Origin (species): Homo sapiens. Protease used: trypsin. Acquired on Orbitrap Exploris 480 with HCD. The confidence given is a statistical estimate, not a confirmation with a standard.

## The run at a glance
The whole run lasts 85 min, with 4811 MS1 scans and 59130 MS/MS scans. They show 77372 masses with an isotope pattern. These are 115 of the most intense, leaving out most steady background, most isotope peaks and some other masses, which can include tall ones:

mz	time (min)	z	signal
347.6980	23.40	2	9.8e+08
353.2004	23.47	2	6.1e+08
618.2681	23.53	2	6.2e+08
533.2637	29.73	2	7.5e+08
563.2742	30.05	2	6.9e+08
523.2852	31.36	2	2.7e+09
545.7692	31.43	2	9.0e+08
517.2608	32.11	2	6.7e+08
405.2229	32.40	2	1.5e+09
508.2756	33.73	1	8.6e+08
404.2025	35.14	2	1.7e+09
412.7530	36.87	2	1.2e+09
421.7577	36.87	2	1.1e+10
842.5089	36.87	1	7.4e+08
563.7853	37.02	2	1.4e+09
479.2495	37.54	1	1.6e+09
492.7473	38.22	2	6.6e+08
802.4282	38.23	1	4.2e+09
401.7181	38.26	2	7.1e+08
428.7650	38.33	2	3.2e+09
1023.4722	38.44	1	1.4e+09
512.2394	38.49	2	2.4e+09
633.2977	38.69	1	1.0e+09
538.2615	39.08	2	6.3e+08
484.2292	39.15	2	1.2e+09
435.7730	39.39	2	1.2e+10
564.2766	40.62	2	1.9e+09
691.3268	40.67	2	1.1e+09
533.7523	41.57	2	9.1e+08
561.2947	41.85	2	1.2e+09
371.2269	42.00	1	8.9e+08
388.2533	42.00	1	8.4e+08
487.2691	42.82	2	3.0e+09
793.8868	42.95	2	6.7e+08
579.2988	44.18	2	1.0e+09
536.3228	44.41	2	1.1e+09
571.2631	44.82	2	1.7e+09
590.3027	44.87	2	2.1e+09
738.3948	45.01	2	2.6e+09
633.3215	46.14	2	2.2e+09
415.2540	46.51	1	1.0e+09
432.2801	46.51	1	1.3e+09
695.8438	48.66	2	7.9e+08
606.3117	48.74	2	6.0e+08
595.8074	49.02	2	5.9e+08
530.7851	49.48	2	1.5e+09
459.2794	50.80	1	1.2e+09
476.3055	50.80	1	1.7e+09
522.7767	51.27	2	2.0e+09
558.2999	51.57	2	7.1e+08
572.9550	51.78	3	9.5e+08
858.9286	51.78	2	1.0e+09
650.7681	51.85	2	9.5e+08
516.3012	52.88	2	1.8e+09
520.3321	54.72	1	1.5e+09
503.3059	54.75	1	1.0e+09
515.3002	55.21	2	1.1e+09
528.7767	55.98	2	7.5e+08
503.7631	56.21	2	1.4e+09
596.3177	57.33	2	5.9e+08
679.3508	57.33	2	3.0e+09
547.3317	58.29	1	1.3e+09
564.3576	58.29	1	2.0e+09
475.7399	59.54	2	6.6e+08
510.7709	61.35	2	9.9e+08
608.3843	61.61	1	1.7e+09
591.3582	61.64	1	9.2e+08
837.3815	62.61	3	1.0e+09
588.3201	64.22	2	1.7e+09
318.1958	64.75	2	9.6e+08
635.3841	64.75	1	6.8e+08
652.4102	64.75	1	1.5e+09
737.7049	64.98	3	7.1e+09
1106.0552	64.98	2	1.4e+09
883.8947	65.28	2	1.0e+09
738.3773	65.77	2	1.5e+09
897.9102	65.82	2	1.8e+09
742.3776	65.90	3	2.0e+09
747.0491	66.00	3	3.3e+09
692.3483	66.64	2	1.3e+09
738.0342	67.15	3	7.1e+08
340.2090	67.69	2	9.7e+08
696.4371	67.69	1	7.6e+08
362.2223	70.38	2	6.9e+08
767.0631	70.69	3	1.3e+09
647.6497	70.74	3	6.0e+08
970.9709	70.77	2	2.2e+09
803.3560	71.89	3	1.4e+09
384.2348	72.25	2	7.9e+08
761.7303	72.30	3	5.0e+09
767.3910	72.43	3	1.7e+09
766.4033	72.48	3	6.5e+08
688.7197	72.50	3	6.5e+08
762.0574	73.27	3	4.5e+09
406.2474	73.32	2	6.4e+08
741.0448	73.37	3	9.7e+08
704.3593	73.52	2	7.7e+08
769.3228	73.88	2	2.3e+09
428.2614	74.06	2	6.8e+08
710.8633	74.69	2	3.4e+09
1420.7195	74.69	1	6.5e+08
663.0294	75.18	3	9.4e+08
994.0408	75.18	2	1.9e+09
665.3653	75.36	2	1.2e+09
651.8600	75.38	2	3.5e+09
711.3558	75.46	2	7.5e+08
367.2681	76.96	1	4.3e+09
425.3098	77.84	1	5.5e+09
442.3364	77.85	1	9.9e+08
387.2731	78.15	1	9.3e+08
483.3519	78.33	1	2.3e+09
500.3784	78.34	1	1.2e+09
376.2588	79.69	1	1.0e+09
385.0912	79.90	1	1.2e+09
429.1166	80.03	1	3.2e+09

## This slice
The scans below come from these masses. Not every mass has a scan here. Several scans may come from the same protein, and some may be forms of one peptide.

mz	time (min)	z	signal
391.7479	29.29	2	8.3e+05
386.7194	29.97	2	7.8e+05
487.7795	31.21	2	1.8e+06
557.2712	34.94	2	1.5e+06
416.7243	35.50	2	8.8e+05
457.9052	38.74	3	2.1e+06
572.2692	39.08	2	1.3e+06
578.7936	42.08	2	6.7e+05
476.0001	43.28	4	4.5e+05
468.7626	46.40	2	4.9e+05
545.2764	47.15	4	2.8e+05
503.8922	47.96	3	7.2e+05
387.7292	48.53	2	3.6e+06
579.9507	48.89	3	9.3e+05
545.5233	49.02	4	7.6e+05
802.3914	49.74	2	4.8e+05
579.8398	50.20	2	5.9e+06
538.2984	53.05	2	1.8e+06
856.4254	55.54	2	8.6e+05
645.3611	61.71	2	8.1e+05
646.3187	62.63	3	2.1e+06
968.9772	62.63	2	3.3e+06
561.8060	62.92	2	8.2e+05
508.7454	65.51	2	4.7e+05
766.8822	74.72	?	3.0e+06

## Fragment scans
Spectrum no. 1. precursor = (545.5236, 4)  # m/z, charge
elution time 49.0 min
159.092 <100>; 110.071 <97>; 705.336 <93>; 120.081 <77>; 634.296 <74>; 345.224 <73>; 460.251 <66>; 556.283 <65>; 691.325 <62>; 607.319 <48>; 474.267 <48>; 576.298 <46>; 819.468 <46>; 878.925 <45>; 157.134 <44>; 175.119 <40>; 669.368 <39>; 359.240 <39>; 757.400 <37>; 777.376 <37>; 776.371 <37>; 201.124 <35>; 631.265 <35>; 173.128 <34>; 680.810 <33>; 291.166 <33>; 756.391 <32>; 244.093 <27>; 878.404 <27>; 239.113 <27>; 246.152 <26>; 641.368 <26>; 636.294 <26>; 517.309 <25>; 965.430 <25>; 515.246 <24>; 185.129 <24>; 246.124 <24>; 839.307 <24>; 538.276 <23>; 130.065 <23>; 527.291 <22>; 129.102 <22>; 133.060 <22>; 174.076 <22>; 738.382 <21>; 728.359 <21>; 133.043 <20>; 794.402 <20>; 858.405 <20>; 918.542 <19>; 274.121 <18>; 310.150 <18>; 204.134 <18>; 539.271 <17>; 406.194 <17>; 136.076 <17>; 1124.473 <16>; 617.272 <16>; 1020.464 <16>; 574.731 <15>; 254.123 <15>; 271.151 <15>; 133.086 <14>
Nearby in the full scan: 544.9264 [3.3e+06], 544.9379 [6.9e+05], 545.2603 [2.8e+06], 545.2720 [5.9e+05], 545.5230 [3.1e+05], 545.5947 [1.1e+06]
Labelled peaks: 175.119 -> y1 +R, 345.224 -> y3 +GI, 460.251 -> y4 +N[Deamidated], 819.468 -> y7 +IVF, 918.542 -> y8 +V, 878.925 -> y15++, 185.129 -> b2 +LA, 607.319 -> b6, 1124.473 -> b10, 631.265 -> b11++ +H, 680.810 -> b12++ +V, 157.134 -> a2, 310.150 -> ATH internal, 110.071 -> imm. H, 120.081 -> imm. F, 133.043 -> imm. C(cam)
Candidate sequences:
#1 LATHPSC[Carbamidomethyl]NNEHVIVFN[Deamidated]GIR (near certain)
Protein: Cubilin (CUBN, O60494)

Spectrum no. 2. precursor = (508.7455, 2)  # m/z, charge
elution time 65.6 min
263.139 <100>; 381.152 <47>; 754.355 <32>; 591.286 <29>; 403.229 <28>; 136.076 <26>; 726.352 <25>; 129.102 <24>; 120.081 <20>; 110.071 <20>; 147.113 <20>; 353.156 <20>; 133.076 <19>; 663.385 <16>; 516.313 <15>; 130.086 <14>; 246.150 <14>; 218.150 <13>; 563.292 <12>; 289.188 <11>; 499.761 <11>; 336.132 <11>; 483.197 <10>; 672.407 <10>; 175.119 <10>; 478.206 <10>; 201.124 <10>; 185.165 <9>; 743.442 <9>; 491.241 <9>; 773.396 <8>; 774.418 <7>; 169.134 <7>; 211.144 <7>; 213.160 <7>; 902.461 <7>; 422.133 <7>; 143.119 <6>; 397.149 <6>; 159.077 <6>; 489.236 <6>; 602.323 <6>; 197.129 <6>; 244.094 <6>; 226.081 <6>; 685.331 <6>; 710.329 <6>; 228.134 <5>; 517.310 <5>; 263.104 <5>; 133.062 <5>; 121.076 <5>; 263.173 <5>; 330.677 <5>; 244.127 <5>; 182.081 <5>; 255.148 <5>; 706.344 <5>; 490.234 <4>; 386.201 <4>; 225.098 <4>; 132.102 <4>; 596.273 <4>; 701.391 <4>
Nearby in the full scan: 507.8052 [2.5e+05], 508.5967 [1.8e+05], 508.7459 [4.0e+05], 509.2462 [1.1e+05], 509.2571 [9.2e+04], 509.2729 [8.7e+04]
Labelled peaks: 263.139 -> y2 +PF, 773.396 -> y6, 244.094 -> b3 +DAG, 381.152 -> b4 +H, 478.206 -> b5 +P, 591.286 -> b6 +L, 754.355 -> b7 +Y, 226.081 -> b3-H2O, 159.077 -> a2, 353.156 -> a4, 563.292 -> a6, 726.352 -> a7, 110.071 -> imm. H, 120.081 -> imm. F, 136.076 -> imm. Y
Candidate sequences:
#1 DAGHPLYPF (very likely)
Protein: Aldo-keto reductase family 1 member A1 (AKR1A1, P14550)

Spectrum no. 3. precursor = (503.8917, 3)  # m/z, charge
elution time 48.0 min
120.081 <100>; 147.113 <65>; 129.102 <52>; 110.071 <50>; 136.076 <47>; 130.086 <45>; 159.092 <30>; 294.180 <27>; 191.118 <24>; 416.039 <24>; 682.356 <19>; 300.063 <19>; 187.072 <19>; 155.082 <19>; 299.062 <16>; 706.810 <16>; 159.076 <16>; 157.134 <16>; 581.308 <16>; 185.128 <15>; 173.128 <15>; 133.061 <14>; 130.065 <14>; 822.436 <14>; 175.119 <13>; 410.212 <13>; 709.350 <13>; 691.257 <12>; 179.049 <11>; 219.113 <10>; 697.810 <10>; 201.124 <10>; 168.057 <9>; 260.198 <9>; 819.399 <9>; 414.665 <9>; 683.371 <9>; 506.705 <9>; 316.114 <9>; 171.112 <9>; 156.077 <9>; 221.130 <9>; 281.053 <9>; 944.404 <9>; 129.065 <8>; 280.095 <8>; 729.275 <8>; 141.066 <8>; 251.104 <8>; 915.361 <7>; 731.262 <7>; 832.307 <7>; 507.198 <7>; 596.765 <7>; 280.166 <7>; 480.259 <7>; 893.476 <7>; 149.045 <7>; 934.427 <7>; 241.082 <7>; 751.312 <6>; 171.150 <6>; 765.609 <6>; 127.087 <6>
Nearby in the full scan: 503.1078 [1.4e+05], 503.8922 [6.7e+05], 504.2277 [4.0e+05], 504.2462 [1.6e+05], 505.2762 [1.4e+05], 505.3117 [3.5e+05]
Labelled peaks: 147.113 -> y1 +K, 294.180 -> y2 +F, 480.259 -> y3 +W, 581.308 -> y4 +T, 682.356 -> y5 +T, 410.212 -> y6++ +H, 934.427 -> y7 +D, 706.810 -> y11++, 155.082 -> b2 +PG, 691.257 -> b6, 414.665 -> b7++ +H, 129.102 -> y1-H2O, 130.086 -> y1-NH3, 697.810 -> y11-H2O++, 506.705 -> b9-H2O++, 127.087 -> a2, 159.076 -> GE-CO internal, 187.072 -> GE internal, 316.114 -> GEE internal, 110.071 -> imm. H, 120.081 -> imm. F, 136.076 -> imm. Y, 159.092 -> imm. W
Candidate sequences:
#1 PGEEYDHTTWFK (near certain)
Protein: Galactose mutarotase (GALM, Q96C23)

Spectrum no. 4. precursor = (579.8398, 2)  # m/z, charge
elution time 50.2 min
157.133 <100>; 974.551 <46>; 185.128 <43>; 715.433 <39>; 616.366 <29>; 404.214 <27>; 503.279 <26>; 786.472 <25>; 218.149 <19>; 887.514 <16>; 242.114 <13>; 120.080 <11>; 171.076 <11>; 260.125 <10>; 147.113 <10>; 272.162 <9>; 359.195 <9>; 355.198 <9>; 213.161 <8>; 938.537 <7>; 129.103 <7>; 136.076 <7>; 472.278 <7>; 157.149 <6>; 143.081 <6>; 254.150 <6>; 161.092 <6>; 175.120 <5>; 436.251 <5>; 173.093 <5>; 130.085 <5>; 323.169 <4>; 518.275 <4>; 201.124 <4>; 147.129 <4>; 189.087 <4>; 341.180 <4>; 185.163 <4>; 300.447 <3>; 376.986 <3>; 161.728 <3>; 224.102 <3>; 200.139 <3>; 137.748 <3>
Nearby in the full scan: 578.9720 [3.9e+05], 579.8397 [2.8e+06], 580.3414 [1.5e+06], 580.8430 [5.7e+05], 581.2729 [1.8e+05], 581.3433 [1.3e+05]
Labelled peaks: 147.113 -> y1 +K, 218.149 -> y2 +A, 404.214 -> y4 +GE, 503.279 -> y5 +V, 616.366 -> y6 +L, 715.433 -> y7 +V, 786.472 -> y8 +A, 887.514 -> y9 +T, 974.551 -> y10 +S, 185.128 -> b2 +AL, 272.162 -> b3 +S, 129.103 -> y1-H2O, 130.085 -> y1-NH3, 200.139 -> y2-H2O, 201.124 -> y2-NH3, 254.150 -> b3-H2O, 355.198 -> b4-H2O, 157.133 -> a2, 161.092 -> ST-CO internal, 171.076 -> ST-H2O internal, 173.093 -> TA internal, 185.163 -> VL-CO internal, 189.087 -> ST internal, 213.161 -> VL internal, 242.114 -> STA-H2O internal, 260.125 -> STA internal, 359.195 -> STAV internal
Candidate sequences:
#1 ALSTAVLVGEAK (near certain)
Protein: Methylmalonate-semialdehyde/malonate-semialdehyde dehydrogenase [acylating], mitochondrial (ALDH6A1, Q02252)

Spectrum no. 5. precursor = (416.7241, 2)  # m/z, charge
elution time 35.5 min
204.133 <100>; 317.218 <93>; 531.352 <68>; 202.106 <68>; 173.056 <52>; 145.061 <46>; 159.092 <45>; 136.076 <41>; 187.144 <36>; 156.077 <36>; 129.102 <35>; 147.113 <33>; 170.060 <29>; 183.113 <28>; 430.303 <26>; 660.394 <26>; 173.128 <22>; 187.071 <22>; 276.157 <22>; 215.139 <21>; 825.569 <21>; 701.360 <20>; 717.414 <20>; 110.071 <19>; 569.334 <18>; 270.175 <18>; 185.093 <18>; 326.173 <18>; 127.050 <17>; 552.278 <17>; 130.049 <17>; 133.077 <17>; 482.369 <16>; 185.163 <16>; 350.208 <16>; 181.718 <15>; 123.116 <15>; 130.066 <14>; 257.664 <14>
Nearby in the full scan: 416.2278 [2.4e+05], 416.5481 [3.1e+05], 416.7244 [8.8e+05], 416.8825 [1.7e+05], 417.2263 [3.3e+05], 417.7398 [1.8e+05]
Labelled peaks: 147.113 -> y1 +K, 204.133 -> y2 +G, 317.218 -> y3 +L, 430.303 -> y4 +L, 531.352 -> y5 +T, 660.394 -> y6 +E, 717.414 -> y7 +G, 173.056 -> b2 +DG, 129.102 -> y1-H2O, 257.664 -> y5-NH3++, 350.208 -> y7-H2O++, 145.061 -> a2, 187.071 -> GE internal, 187.144 -> TL-CO internal, 215.139 -> TL internal
Candidate sequences:
#1 DGETLLGK (near certain)
Protein: Cubilin (CUBN, O60494)

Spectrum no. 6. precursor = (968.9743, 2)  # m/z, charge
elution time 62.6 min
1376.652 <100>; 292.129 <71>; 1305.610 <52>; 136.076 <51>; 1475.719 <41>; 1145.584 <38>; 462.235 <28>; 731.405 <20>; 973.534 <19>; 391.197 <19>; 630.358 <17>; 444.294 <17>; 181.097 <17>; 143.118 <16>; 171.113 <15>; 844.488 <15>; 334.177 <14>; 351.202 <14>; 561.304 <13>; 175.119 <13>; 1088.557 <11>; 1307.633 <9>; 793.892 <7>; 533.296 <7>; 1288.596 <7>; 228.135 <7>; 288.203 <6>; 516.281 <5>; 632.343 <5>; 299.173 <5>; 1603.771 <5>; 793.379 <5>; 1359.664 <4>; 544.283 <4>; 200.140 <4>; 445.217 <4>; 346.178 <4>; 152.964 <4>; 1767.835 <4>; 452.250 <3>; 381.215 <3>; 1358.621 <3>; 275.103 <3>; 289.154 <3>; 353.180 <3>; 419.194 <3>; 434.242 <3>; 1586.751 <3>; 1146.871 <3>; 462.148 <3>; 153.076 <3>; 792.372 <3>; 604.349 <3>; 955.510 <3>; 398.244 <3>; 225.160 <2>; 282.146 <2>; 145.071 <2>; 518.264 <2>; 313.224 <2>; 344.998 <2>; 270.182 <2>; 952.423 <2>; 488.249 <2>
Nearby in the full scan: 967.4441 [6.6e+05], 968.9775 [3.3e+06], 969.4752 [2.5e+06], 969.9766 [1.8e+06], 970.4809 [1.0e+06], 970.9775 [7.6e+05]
Labelled peaks: 175.119 -> y1 +R, 288.203 -> y2 +I, 444.294 -> y4 +GV, 630.358 -> y6 +GE, 731.405 -> y7 +T, 844.488 -> y8 +L, 973.534 -> y9 +E, 1088.557 -> y10 +D, 1145.584 -> y11 +G, 1305.610 -> y12 +C[Carbamidomethyl], 1376.652 -> y13 +A, 1475.719 -> y14 +V, 1603.771 -> y15 +Q, 171.113 -> b2 +AV, 334.177 -> b3 +Y, 462.235 -> b4 +Q, 561.304 -> b5 +V, 632.343 -> b6 +A, 792.372 -> b7 +C[Carbamidomethyl], 1288.596 -> y12-NH3, 1586.751 -> y15-NH3, 544.283 -> b5-NH3, 143.118 -> a2, 434.242 -> a4, 604.349 -> a6, 200.140 -> QV-CO internal, 228.135 -> QV internal, 270.182 -> GVI internal, 292.129 -> YQ internal, 299.173 -> QVA internal, 391.197 -> VYQ internal, 136.076 -> imm. Y
Candidate sequences:
#1 AVYQVAC[Carbamidomethyl]GDELTGEGVIR (near certain)
Protein: Cubilin (CUBN, O60494)

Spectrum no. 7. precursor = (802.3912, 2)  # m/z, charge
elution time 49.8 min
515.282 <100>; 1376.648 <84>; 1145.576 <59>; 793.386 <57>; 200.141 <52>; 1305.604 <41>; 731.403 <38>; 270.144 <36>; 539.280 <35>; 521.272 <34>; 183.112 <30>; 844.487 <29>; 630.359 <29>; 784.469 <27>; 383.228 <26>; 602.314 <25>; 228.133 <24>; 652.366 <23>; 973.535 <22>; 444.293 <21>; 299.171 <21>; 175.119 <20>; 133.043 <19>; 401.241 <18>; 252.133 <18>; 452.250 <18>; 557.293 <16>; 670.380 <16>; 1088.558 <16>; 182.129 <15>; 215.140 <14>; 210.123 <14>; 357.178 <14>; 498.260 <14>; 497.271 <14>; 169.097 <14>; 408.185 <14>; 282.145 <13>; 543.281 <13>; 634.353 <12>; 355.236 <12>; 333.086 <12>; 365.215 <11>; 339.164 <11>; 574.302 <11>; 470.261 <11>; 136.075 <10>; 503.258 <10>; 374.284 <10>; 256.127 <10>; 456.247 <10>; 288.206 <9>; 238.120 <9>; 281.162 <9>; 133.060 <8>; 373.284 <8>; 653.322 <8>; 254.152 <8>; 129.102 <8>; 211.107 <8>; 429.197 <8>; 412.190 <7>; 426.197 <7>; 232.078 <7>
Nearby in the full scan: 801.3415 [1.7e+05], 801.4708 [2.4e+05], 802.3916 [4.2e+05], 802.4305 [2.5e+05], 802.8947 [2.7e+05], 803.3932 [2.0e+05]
Compared with scan 6, the neutral mass is about 333.17 Da lighter. Shared peaks include that scan's y6, y7, y8, y9, y10, y11, y12 and y13. Moved by the same mass: that scan's b5 to 228.133 (b2 here), b6 to 299.171 (b3 here).
Labelled peaks: 175.119 -> y1 +R, 288.206 -> y2 +I, 444.293 -> y4 +GV, 630.359 -> y6 +GE, 731.403 -> y7 +T, 844.487 -> y8 +L, 973.535 -> y9 +E, 1088.558 -> y10 +D, 1145.576 -> y11 +G, 1305.604 -> y12 +C[Carbamidomethyl], 1376.648 -> y13 +A, 228.133 -> b2 +QV, 299.171 -> b3 +A, 210.123 -> b2-H2O, 211.107 -> b2-NH3, 281.162 -> b3-H2O, 282.145 -> b3-NH3, 200.141 -> a2, 793.386 -> prec-H2O++, 215.140 -> LT internal, 333.086 -> C[Carbamidomethyl]GD internal, 133.043 -> imm. C(cam)
Candidate sequences:
#1 QVAC[Carbamidomethyl]GDELTGEGVIR (near certain)
Protein: Cubilin (CUBN, O60494)

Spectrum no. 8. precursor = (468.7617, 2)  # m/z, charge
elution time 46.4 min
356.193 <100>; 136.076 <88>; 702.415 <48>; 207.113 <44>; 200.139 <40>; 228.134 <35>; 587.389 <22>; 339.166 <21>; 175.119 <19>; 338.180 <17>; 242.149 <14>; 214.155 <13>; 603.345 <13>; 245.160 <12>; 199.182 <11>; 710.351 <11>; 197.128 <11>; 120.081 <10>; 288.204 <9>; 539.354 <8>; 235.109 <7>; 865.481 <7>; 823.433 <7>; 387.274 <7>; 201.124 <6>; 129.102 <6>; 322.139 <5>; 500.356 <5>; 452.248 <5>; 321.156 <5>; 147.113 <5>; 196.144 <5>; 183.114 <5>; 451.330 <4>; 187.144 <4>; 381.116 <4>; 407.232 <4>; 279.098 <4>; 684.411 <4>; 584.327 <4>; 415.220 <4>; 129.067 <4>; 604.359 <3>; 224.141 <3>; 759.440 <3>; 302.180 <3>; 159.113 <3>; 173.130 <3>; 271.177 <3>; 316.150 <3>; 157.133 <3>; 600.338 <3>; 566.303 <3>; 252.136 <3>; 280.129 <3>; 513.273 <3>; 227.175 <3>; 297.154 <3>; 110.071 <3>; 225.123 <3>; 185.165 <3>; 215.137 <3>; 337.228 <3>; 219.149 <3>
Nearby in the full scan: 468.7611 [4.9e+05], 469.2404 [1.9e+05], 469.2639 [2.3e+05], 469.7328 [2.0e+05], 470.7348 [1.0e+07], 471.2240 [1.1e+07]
Labelled peaks: 175.119 -> y1 +R, 288.204 -> y2 +I, 387.274 -> y3 +V, 500.356 -> y4 +L, 587.389 -> y5 +S, 702.415 -> y6 +D, 865.481 -> y7 +Y, 235.109 -> b2 +AY, 271.177 -> y2-NH3, 684.411 -> y6-H2O, 207.113 -> a2, 322.139 -> a3, 316.150 -> DSL internal, 415.220 -> DSLV internal, 136.076 -> imm. Y
Candidate sequences:
#1 AYDSLVIR (near certain)
Protein: Cubilin (CUBN, O60494)

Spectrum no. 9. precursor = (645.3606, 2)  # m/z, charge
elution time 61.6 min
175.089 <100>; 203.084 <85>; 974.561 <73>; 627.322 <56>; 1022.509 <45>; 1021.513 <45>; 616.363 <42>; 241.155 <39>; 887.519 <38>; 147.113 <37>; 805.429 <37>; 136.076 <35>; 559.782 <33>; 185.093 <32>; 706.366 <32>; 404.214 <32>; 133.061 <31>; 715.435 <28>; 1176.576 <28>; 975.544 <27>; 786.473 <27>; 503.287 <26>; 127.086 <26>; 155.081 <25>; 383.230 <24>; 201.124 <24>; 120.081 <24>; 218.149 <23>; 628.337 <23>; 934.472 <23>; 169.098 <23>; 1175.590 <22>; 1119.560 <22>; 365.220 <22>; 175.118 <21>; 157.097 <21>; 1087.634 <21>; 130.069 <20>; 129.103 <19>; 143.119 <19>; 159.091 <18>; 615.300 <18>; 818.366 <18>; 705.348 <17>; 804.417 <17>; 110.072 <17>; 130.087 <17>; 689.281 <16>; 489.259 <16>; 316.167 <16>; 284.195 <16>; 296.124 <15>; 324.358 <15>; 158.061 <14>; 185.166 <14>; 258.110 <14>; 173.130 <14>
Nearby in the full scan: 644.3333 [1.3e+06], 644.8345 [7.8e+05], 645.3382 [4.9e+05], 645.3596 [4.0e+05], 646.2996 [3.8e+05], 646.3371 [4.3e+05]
Relative to scan 4, the neutral mass is about 131.04 Da heavier. Shared peaks include scan 4's y2, y4, y5, y6, y7, y8, y9 and y10. Moved by the same mass: scan 4's b2 to 316.167 (b3 here).
Labelled peaks: 147.113 -> y1 +K, 218.149 -> y2 +A, 404.214 -> y4 +GE, 503.287 -> y5 +V, 616.363 -> y6 +L, 715.435 -> y7 +V, 786.473 -> y8 +A, 887.519 -> y9 +T, 974.561 -> y10 +S, 1087.634 -> y11 +L, 203.084 -> b2 +MA, 316.167 -> b3 +L, 129.103 -> y1-H2O, 130.087 -> y1-NH3, 201.124 -> y2-NH3, 175.089 -> a2, 258.110 -> GEA internal, 284.195 -> AVL internal
Candidate sequences:
#1 MALSTAVLVGEAK (near certain)
Protein: Methylmalonate-semialdehyde/malonate-semialdehyde dehydrogenase [acylating], mitochondrial (ALDH6A1, Q02252)

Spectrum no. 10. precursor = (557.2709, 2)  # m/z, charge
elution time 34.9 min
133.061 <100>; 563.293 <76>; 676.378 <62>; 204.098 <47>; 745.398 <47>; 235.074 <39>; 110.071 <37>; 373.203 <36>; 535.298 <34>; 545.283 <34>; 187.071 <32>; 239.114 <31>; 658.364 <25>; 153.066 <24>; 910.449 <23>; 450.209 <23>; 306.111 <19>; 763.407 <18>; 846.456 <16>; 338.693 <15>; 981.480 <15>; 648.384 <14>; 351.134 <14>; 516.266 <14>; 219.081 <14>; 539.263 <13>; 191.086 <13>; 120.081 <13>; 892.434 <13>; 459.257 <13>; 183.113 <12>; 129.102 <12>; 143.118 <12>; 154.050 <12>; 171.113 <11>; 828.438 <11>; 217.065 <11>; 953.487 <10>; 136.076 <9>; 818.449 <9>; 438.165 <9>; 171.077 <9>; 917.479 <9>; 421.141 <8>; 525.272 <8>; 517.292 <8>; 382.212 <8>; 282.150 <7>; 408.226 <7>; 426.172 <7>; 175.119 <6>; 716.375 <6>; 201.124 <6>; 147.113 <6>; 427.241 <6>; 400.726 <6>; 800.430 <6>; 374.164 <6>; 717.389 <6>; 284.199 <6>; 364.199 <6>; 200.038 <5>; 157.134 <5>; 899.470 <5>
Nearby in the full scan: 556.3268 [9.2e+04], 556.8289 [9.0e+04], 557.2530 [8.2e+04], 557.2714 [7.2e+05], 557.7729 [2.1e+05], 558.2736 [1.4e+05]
Labelled peaks: 133.061 -> y1 +N, 204.098 -> y2 +A, 351.134 -> y3 +M[Oxidation], 438.165 -> y4 +S, 239.114 -> b2 +HT, 450.209 -> b5 +GPG, 563.293 -> b6 +I, 282.150 -> b6++, 676.378 -> b7 +L, 338.693 -> b7++, 763.407 -> b8 +S, 382.212 -> b8++, 910.449 -> b9 +M[Oxidation], 981.480 -> b10 +A, 187.071 -> y2-NH3, 374.164 -> y4-CH4SO, 421.141 -> y4-NH3, 545.283 -> b6-H2O, 658.364 -> b7-H2O, 745.398 -> b8-H2O, 373.203 -> b8-H2O++, 892.434 -> b9-H2O, 917.479 -> b10-CH4SO, 535.298 -> a6, 648.384 -> a7, 953.487 -> a10, 525.272 -> prec-CH4SO++, 143.118 -> GI-CO internal, 171.113 -> GI internal, 183.113 -> LS-H2O internal, 191.086 -> M[Oxidation]A-CO internal, 201.124 -> LS internal, 217.065 -> SM[Oxidation]-H2O internal, 219.081 -> M[Oxidation]A internal, 235.074 -> SM[Oxidation] internal, 284.199 -> GIL internal, 306.111 -> SM[Oxidation]A internal, 110.071 -> imm. H
Candidate sequences:
#1 HTGPGILSM[Oxidation]AN (very likely)
#2 HTGPGLLSM[Oxidation]AN (long shot)
The sequence fits with Ile and with Leu.
Protein: Peptidyl-prolyl cis-trans isomerase A (PPIA, P62937) (or a close relative)

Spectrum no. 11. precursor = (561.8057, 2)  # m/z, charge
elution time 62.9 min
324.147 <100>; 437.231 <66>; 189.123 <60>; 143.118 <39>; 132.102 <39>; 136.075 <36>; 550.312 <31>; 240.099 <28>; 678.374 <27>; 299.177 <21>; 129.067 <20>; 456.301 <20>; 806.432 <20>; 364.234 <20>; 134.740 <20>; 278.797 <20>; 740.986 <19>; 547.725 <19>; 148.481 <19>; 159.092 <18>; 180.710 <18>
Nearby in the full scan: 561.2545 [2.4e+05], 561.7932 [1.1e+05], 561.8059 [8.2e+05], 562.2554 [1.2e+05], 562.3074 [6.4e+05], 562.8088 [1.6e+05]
Labelled peaks: 132.102 -> y1 +L, 189.123 -> y2 +G, 324.147 -> b2 +WH, 437.231 -> b3 +L, 550.312 -> b4 +L, 678.374 -> b5 +Q, 806.432 -> b6 +Q, 364.234 -> HLL internal, 159.092 -> imm. W
Candidate sequences:
#1 WHLLQQQGL (near certain)
Protein: Keratin, type II cytoskeletal 78 (KRT78, Q8N1N4) (or a close relative), a common contaminant

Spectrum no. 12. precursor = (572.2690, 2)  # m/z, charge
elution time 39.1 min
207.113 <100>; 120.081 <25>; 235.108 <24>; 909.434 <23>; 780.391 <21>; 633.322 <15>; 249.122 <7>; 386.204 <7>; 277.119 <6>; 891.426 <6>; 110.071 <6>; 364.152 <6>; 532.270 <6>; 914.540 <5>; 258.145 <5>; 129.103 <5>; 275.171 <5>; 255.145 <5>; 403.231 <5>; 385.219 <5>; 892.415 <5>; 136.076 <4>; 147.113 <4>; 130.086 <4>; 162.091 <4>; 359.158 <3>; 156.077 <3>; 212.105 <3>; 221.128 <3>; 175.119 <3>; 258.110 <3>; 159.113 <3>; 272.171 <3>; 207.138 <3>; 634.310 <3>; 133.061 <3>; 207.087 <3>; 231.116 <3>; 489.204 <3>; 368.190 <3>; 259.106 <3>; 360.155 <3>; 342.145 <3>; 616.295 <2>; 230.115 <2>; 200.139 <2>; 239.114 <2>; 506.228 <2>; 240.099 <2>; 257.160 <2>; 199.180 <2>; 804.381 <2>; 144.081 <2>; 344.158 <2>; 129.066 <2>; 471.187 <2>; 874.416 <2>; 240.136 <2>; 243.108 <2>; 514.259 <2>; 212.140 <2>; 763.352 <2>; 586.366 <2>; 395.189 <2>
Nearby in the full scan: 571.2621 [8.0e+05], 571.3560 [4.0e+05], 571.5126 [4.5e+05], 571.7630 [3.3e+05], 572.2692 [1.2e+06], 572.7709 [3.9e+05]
Labelled peaks: 147.113 -> y1 +K, 275.171 -> y2 +Q, 403.231 -> y3 +Q, 532.270 -> y4 +E, 633.322 -> y5 +T, 780.391 -> y6 +F, 909.434 -> y7 +E, 235.108 -> b2 +SF, 364.152 -> b3 +E, 129.103 -> y1-H2O, 130.086 -> y1-NH3, 257.160 -> y2-H2O, 258.145 -> y2-NH3, 385.219 -> y3-H2O, 386.204 -> y3-NH3, 514.259 -> y4-H2O, 616.295 -> y5-NH3, 891.426 -> y7-H2O, 892.415 -> y7-NH3, 207.113 -> a2, 221.128 -> FT-CO internal, 230.115 -> EQ-CO internal, 240.099 -> EQ-H2O internal, 249.122 -> FT internal, 258.110 -> EQ internal, 259.106 -> FE-H2O internal, 277.119 -> FE internal, 359.158 -> TEQ internal, 506.228 -> FTEQ internal, 120.081 -> imm. F
Candidate sequences:
#1 SFEFTEQQK (near certain)
Protein: Medium-chain specific acyl-CoA dehydrogenase, mitochondrial (ACADM, P11310)

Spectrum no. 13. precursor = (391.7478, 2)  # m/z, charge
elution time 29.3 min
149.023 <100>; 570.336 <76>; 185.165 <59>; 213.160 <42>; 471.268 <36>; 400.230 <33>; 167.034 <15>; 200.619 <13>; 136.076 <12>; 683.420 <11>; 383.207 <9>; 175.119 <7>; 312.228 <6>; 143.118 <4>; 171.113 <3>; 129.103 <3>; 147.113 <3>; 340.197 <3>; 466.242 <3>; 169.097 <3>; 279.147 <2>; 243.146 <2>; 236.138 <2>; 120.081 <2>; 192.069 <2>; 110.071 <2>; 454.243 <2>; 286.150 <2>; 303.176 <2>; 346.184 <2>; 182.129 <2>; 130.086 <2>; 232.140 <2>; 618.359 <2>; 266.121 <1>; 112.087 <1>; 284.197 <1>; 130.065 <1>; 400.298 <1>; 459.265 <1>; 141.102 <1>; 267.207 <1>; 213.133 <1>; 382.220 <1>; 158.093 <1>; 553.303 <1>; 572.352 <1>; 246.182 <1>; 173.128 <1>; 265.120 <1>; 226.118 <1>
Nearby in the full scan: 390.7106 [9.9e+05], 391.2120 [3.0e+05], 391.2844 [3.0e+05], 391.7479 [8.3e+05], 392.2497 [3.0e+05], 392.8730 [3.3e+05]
Labelled peaks: 175.119 -> y1 +R, 232.140 -> y2 +G, 303.176 -> y3 +A, 400.230 -> y4 +P, 200.619 -> y4++, 471.268 -> y5 +A, 236.138 -> y5++, 570.336 -> y6 +V, 683.420 -> y7 +L, 213.160 -> b2 +VL, 312.228 -> b3 +V, 158.093 -> y1-NH3, 286.150 -> y3-NH3, 382.220 -> y4-H2O, 383.207 -> y4-NH3, 454.243 -> y5-NH3, 185.165 -> a2, 141.102 -> AP-CO internal, 143.118 -> VA-CO internal, 169.097 -> AP internal, 171.113 -> VA internal, 226.118 -> PAG internal, 284.197 -> LVA internal, 112.087 -> imm. R-NH3
Candidate sequences:
#1 VLVAPAGR (near certain)
Protein: Cubilin (CUBN, O60494)

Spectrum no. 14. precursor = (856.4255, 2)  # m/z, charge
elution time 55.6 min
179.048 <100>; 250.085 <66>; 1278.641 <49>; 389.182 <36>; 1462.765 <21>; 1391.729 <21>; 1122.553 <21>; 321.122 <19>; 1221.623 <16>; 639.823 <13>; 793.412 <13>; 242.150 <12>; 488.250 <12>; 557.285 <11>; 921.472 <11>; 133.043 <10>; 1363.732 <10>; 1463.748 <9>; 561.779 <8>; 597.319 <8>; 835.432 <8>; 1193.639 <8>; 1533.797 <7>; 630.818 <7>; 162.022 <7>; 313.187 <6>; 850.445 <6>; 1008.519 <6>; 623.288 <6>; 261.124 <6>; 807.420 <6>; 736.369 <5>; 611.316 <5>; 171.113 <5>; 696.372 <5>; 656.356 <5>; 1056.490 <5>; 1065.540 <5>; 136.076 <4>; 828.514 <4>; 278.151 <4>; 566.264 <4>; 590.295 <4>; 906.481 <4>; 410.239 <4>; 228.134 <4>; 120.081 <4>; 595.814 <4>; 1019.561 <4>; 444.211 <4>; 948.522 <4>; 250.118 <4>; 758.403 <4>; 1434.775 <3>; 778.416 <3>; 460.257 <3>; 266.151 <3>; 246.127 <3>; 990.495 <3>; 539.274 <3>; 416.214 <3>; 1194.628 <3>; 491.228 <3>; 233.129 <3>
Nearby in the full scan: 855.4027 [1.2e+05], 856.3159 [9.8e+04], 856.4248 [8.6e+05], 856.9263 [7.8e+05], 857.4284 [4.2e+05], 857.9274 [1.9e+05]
Labelled peaks: 179.048 -> y1 +C[Carbamidomethyl], 250.085 -> y2 +A, 321.122 -> y3 +A, 491.228 -> y5 +GL, 590.295 -> y6 +V, 1056.490 -> y12, 444.211 -> b5, 557.285 -> b6 +L, 656.356 -> b7 +V, 793.412 -> b8 +H, 850.445 -> b9 +G, 921.472 -> b10 +A, 1008.519 -> b11 +S, 1065.540 -> b12 +G, 1122.553 -> b13 +G, 561.779 -> b13++, 1221.623 -> b14 +V, 611.316 -> b14++, 1278.641 -> b15 +G, 639.823 -> b15++, 1391.729 -> b16 +L, 696.372 -> b16++, 1462.765 -> b17 +A, 1533.797 -> b18 +A, 539.274 -> b6-H2O, 990.495 -> b11-H2O, 630.818 -> b15-H2O++, 758.403 -> b18-H2O++, 416.214 -> a5, 1363.732 -> a16, 1434.775 -> a17, 171.113 -> GL internal, 242.150 -> GLA internal, 313.187 -> GLAA internal, 133.043 -> imm. C(cam)
Candidate sequences:
#1 AGESVLVHGASGGVGLAAC[Carbamidomethyl] (near certain)
Protein: Quinone oxidoreductase (CRYZ, Q08257)

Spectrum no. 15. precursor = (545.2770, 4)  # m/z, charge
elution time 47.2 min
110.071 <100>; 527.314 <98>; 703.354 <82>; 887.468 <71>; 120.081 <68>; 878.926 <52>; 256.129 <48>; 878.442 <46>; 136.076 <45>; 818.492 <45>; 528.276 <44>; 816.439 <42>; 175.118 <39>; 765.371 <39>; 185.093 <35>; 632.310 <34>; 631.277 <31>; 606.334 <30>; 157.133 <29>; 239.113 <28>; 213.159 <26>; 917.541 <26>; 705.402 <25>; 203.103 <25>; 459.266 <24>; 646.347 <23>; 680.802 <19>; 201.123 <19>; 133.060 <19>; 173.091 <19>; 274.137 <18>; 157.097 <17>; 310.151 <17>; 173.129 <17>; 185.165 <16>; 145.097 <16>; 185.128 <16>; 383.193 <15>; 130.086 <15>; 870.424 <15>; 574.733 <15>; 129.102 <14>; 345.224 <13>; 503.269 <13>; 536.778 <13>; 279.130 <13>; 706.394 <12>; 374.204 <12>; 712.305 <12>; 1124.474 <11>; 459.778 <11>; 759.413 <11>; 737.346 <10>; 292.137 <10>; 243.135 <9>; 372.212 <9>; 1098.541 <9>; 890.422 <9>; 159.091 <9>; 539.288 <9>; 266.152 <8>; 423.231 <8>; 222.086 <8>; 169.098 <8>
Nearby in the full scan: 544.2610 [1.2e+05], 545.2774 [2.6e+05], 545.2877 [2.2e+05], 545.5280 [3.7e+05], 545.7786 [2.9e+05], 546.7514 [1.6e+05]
Relative to scan 1, the neutral mass is about 0.99 Da lighter. The peaks in common include that scan's b2, b10, b11++, b12++, y1 and y3. Shifted by that mass, divided by the ion's charge: scan 1's y4 to 459.266, y7 to 818.492, y8 to 917.541, y15++ to 878.442.
Labelled peaks: 175.118 -> y1 +R, 345.224 -> y3 +GI, 459.266 -> y4 +N, 606.334 -> y5 +F, 705.402 -> y6 +V, 818.492 -> y7 +I, 917.541 -> y8 +V, 878.442 -> y15++, 185.128 -> b2 +LA, 423.231 -> b4 +TH, 1124.474 -> b10, 631.277 -> b11++ +H, 680.802 -> b12++ +V, 737.346 -> b13++ +I, 157.133 -> a2, 310.151 -> ATH internal, 110.071 -> imm. H, 120.081 -> imm. F
Candidate sequences:
#1 LATHPSC[Carbamidomethyl]NNEHVIVFNGIR (near certain)
Protein: Cubilin (CUBN, O60494)

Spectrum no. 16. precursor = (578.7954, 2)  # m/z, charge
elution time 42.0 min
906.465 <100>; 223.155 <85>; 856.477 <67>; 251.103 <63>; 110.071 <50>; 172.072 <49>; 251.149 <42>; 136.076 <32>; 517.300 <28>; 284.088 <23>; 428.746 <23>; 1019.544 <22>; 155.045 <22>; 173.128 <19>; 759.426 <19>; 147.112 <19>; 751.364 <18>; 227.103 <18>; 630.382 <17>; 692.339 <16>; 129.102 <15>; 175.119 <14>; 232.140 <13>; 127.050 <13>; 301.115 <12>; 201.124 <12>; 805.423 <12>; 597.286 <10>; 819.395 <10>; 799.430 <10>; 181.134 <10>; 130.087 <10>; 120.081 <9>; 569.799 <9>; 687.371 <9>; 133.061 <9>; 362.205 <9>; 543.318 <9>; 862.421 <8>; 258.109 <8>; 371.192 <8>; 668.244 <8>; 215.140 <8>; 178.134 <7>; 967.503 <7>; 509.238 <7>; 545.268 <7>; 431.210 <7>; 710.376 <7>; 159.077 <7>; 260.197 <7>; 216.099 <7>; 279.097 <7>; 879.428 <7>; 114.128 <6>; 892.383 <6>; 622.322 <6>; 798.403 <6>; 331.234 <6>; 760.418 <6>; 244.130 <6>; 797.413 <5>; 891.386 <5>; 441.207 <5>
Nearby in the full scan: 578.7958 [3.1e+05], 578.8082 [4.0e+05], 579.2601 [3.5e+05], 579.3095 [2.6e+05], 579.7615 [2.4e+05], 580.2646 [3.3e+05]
Labelled peaks: 147.112 -> y1 +K, 260.197 -> y2 +L, 331.234 -> y3 +A, 517.300 -> y5 +GE, 630.382 -> y6 +I, 759.426 -> y7 +E, 856.477 -> y8 +P, 428.746 -> y8++, 172.072 -> b2 +GN, 301.115 -> b3 +E, 129.102 -> y1-H2O, 130.087 -> y1-NH3, 967.503 -> y9-H2O, 155.045 -> b2-NH3, 284.088 -> b3-NH3, 258.109 -> GEA internal, 371.192 -> IGEA internal, 597.286 -> PEIGEA internal
Candidate sequences:
#1 GNEPEIGEALK (near certain)
Protein: Aldo-keto reductase family 1 member A1 (AKR1A1, P14550)

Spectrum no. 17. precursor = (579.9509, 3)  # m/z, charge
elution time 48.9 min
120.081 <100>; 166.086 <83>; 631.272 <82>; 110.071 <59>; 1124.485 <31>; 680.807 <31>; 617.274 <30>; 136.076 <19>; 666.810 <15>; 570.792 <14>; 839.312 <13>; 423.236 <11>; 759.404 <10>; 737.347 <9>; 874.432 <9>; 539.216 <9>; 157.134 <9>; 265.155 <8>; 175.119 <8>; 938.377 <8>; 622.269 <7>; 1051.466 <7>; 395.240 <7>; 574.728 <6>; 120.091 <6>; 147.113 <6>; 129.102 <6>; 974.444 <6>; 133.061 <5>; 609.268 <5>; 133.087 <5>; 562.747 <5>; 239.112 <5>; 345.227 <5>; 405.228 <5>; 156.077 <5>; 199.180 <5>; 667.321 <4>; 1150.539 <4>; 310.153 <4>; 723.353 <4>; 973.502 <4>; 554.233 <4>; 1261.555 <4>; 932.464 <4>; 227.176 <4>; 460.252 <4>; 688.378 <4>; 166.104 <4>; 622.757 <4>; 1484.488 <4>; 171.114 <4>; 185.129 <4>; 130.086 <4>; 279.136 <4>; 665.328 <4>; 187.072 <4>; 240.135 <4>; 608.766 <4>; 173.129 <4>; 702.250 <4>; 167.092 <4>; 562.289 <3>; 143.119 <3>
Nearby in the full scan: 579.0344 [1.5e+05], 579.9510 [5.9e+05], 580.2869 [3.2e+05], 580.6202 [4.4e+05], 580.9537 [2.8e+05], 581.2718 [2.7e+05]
Relative to scan 15, this peptide measures about 440.25 Da lighter. Shared peaks include that scan's b2, b4, b10, b11++, b12++ and b13++. Moved by the same mass: scan 15's y5 to 166.086 (y1 here), y6 to 265.155 (y2 here).
Labelled peaks: 166.086 -> y1 +F, 265.155 -> y2 +V, 185.129 -> b2 +LA, 423.236 -> b4 +TH, 1124.485 -> b10, 562.747 -> b10++, 631.272 -> b11++ +H, 680.807 -> b12++ +V, 737.347 -> b13++ +I, 405.228 -> b4-H2O, 554.233 -> b10-NH3++, 622.269 -> b11-H2O++, 622.757 -> b11-NH3++, 157.134 -> a2, 395.240 -> a4, 239.112 -> TH internal, 310.153 -> ATH internal, 702.250 -> PSC[Carbamidomethyl]NNE internal, 110.071 -> imm. H, 120.081 -> imm. F
Candidate sequences:
#1 LATHPSC[Carbamidomethyl]NNEHVIVF (near certain)
Protein: Cubilin (CUBN, O60494)

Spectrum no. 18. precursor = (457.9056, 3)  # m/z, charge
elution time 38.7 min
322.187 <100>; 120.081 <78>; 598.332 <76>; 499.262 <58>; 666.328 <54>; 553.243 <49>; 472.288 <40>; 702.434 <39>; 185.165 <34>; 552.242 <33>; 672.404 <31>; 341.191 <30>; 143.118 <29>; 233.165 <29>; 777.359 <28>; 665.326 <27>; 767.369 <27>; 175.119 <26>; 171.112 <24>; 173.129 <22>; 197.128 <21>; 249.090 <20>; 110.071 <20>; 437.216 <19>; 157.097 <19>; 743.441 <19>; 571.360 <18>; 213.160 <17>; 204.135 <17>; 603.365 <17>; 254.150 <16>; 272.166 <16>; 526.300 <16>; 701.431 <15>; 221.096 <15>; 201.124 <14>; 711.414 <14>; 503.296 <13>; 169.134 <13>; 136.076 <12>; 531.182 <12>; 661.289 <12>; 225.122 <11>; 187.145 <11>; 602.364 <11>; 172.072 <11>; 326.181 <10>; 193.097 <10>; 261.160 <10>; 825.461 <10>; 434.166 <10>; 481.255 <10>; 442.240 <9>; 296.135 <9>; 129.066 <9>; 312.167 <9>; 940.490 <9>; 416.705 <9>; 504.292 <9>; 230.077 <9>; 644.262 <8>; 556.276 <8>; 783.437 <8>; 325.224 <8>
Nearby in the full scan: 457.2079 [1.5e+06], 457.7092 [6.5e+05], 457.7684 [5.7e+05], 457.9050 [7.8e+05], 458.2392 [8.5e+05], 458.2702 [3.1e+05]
Labelled peaks: 204.135 -> y2 +GK, 341.191 -> y3 +H, 442.240 -> y4 +T, 499.262 -> y5 +G, 598.332 -> y6 +V, 711.414 -> y7 +I, 825.461 -> y8 +N, 940.490 -> y9 +D, 556.276 -> y11++ +GN, 261.160 -> b2 +IF, 661.289 -> b6, 481.255 -> y5-H2O, 644.262 -> b6-NH3, 233.165 -> a2, 296.135 -> GTH internal, 434.166 -> FGND internal, 110.071 -> imm. H, 120.081 -> imm. F
Candidate sequences:
#1 IFGNDNIVGTHGK (near certain)
Protein: Cubilin (CUBN, O60494)

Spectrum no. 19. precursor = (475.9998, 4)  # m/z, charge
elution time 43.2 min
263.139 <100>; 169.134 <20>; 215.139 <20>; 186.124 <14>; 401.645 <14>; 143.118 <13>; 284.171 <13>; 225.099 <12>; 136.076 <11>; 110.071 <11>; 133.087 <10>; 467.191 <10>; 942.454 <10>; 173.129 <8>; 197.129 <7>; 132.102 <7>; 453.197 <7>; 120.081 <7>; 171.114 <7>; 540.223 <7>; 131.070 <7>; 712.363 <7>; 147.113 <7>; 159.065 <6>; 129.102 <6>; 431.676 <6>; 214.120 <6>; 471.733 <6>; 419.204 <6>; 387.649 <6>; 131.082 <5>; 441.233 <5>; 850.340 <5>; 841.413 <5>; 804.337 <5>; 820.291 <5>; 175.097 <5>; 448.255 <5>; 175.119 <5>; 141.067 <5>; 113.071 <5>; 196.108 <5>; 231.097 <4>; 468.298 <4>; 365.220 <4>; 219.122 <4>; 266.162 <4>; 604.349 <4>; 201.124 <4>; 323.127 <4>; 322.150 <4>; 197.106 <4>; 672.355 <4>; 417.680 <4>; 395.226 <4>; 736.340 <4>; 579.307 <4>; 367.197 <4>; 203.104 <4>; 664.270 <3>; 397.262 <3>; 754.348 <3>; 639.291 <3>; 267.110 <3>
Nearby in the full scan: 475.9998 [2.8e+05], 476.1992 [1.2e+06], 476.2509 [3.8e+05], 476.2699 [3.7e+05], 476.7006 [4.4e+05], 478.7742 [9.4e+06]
Labelled peaks: 147.113 -> y1 +K, 284.171 -> y2 +H, 397.262 -> y3 +I, 468.298 -> y4 +A, 712.363 -> y6 +DE, 841.413 -> y7 +E, 942.454 -> y8 +T, 471.733 -> y8++, 225.099 -> b2 +SH, 322.150 -> b3 +P, 419.204 -> b4 +P, 129.102 -> y1-H2O, 266.162 -> y2-H2O, 672.355 -> b7-H2O, 197.106 -> a2, 110.071 -> imm. H
Candidate sequences:
#1 SHPPIGTVGLTEDEAIHK (near certain)
Protein: Glutathione reductase, mitochondrial (GSR, P00390)

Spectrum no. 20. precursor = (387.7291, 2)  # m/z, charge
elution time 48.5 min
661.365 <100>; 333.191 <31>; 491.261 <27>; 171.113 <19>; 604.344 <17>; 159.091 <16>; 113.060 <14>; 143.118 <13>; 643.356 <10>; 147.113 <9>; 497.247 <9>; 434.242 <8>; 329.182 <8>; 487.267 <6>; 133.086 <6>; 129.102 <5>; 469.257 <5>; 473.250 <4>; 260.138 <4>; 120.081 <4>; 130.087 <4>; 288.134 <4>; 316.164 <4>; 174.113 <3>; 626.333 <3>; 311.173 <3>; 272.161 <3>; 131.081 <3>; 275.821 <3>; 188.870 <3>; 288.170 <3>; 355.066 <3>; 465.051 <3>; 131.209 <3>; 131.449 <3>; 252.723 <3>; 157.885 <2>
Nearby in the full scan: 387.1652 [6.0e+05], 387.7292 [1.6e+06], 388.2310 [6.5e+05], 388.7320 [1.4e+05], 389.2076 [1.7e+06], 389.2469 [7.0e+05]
Labelled peaks: 147.113 -> y1 +K, 333.191 -> y2 +W, 434.242 -> y3 +T, 491.261 -> y4 +G, 604.344 -> y5 +L, 661.365 -> y6 +G, 171.113 -> b2 +IG, 129.102 -> y1-H2O, 130.087 -> y1-NH3, 316.164 -> y2-NH3, 473.250 -> y4-H2O, 643.356 -> y6-H2O, 143.118 -> a2, 260.138 -> TW-CO internal, 272.161 -> LGT internal, 288.134 -> TW internal, 329.182 -> GLGT internal, 159.091 -> imm. W
Candidate sequences:
#1 IGLGTWK (near certain)
Protein: Aldo-keto reductase family 1 member A1 (AKR1A1, P14550) (or a close relative)

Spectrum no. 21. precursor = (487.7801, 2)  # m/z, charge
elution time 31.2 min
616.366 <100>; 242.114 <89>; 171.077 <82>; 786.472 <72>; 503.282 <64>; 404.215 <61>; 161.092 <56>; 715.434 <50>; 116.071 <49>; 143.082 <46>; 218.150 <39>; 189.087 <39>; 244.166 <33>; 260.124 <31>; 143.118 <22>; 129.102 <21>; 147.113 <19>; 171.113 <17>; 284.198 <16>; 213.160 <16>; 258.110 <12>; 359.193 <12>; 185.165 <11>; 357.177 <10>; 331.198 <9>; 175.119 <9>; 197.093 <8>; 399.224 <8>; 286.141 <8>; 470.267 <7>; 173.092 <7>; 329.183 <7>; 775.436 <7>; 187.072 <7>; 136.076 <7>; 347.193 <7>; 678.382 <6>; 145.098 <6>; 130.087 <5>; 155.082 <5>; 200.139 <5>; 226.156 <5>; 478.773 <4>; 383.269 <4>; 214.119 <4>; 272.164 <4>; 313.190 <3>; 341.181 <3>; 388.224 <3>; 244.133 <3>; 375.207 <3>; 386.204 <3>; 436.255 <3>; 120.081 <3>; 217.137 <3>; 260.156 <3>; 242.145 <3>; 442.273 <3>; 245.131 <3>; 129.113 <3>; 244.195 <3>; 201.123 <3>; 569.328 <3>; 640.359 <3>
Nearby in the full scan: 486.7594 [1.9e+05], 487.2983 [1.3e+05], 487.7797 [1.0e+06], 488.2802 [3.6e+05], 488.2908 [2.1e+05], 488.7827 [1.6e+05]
Relative to scan 4, the neutral mass is about 184.12 Da lighter. The peaks in common include scan 4's y1, y2, y4, y5, y6, y7 and y8.
Labelled peaks: 147.113 -> y1 +K, 218.150 -> y2 +A, 347.193 -> y3 +E, 404.215 -> y4 +G, 503.282 -> y5 +V, 616.366 -> y6 +L, 715.434 -> y7 +V, 786.472 -> y8 +A, 189.087 -> b2 +ST, 260.124 -> b3 +A, 359.193 -> b4 +V, 129.102 -> y1-H2O, 130.087 -> y1-NH3, 200.139 -> y2-H2O, 201.123 -> y2-NH3, 329.183 -> y3-H2O, 386.204 -> y4-H2O, 171.077 -> b2-H2O, 242.114 -> b3-H2O, 341.181 -> b4-H2O, 161.092 -> a2, 331.198 -> a4, 478.773 -> prec-H2O++, 143.118 -> AV-CO internal, 145.098 -> TA-CO internal, 155.082 -> TA-H2O internal, 171.113 -> AV internal, 173.092 -> TA internal, 185.165 -> VL-CO internal, 187.072 -> GE internal, 213.160 -> VL internal, 258.110 -> GEA internal, 284.198 -> AVL internal, 286.141 -> VGE internal, 357.177 -> VGEA internal, 399.224 -> LVGE internal
Candidate sequences:
#1 STAVLVGEAK (near certain)
Protein: Methylmalonate-semialdehyde/malonate-semialdehyde dehydrogenase [acylating], mitochondrial (ALDH6A1, Q02252)

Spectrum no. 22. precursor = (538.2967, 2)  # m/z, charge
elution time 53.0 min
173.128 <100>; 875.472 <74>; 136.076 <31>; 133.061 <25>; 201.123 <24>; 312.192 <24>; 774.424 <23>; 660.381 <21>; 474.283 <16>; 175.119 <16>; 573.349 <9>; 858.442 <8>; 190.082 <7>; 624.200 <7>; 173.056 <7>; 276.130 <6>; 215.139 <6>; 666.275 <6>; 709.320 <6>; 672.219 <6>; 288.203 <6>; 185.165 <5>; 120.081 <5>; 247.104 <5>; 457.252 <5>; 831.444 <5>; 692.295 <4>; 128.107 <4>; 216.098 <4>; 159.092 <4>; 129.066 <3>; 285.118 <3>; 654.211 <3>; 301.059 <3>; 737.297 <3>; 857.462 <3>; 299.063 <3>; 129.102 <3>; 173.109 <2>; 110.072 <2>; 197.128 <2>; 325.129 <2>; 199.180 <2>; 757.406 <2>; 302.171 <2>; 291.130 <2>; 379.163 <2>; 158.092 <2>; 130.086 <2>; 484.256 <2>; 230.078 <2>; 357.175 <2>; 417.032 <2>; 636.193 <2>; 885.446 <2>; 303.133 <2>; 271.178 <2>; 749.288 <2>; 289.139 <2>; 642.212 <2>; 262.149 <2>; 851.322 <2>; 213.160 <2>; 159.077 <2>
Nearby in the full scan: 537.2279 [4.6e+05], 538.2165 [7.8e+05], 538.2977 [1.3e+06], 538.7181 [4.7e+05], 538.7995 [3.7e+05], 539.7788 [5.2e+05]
Labelled peaks: 175.119 -> y1 +R, 288.203 -> y2 +I, 474.283 -> y3 +W, 573.349 -> y4 +V, 660.381 -> y5 +S, 774.424 -> y6 +N, 875.472 -> y7 +T, 201.123 -> b2 +SI, 302.171 -> b3 +T, 158.092 -> y1-NH3, 271.178 -> y2-NH3, 457.252 -> y3-NH3, 757.406 -> y6-NH3, 857.462 -> y7-H2O, 858.442 -> y7-NH3, 173.128 -> a2, 197.128 -> IT-H2O internal, 215.139 -> IT internal, 216.098 -> TN internal, 159.092 -> imm. W
Candidate sequences:
#1 SITNSVWIR (near certain)
Protein: Cubilin (CUBN, O60494)

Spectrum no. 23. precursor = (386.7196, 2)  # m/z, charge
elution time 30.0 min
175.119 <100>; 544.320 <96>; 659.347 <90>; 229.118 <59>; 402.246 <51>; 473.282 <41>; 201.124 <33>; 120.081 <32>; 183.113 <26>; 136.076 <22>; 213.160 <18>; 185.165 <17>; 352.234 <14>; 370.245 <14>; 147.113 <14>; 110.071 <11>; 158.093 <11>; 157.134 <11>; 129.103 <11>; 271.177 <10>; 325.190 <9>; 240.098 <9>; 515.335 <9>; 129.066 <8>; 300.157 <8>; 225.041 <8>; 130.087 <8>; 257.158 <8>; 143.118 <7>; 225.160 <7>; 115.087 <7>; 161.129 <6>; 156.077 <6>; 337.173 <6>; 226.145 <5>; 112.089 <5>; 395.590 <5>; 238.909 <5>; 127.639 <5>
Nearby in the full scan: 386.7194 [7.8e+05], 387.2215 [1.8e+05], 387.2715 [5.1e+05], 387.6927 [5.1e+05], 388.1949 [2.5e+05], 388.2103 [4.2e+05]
Labelled peaks: 175.119 -> y1 +R, 402.246 -> y4 +GGL, 473.282 -> y5 +A, 544.320 -> y6 +A, 659.347 -> y7 +D, 229.118 -> b2 +LD, 300.157 -> b3 +A, 158.093 -> y1-NH3, 271.177 -> y2-NH3, 201.124 -> a2, 129.066 -> AG internal
Candidate sequences:
#1 LDAAGGLR (near certain)
Protein: Aspartate dehydrogenase domain-containing protein (ASPDH, A6ND91)

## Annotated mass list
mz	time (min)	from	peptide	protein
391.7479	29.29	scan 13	VLVAPAGR	CUBN
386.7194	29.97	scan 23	LDAAGGLR	ASPDH
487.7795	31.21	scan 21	STAVLVGEAK	ALDH6A1
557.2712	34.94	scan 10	HTGPGILSM[Oxidation]AN	PPIA (or a close relative)
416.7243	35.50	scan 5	DGETLLGK	CUBN
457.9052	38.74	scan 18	IFGNDNIVGTHGK	CUBN
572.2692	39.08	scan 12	SFEFTEQQK	ACADM
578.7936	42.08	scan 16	GNEPEIGEALK	AKR1A1
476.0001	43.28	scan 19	SHPPIGTVGLTEDEAIHK	GSR
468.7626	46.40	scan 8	AYDSLVIR	CUBN
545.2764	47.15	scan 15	LATHPSC[Carbamidomethyl]NNEHVIVFNGIR	CUBN
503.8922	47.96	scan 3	PGEEYDHTTWFK	GALM
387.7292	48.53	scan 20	IGLGTWK	AKR1A1 (or a close relative)
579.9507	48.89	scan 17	LATHPSC[Carbamidomethyl]NNEHVIVF	CUBN
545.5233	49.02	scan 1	LATHPSC[Carbamidomethyl]NNEHVIVFN[Deamidated]GIR	CUBN
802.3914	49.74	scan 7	QVAC[Carbamidomethyl]GDELTGEGVIR	CUBN
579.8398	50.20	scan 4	ALSTAVLVGEAK	ALDH6A1
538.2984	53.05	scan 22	SITNSVWIR	CUBN
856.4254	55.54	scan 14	AGESVLVHGASGGVGLAAC[Carbamidomethyl]	CRYZ
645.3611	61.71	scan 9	MALSTAVLVGEAK	ALDH6A1
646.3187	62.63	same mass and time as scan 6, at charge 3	AVYQVAC[Carbamidomethyl]GDELTGEGVIR	CUBN
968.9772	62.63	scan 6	AVYQVAC[Carbamidomethyl]GDELTGEGVIR	CUBN
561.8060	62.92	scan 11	WHLLQQQGL	KRT78 (or a close relative), a contaminant
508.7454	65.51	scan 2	DAGHPLYPF	AKR1A1
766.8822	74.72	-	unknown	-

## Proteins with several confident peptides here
- Scans 1, 5, 6, 7, 8, 13, 15, 17, 18 and 22: 9 peptides of Cubilin (CUBN, O60494). These scans cover residues 770-777, 789-797, 811-828, 1850-1862, 2033-2040, 2499-2517 and 3540-3547 of its 3623 residues.
- Scans 2, 16 and 20: 3 peptides of Aldo-keto reductase family 1 member A1 (AKR1A1, P14550). These scans cover residues 17-23, 51-61 and 313-321 of its 325 residues. 1 of the peptides could also come from a close relative.
- Scans 4, 9 and 21: 3 peptides of Methylmalonate-semialdehyde/malonate-semialdehyde dehydrogenase [acylating], mitochondrial (ALDH6A1, Q02252). These scans cover residues 318-330 of its 535 residues.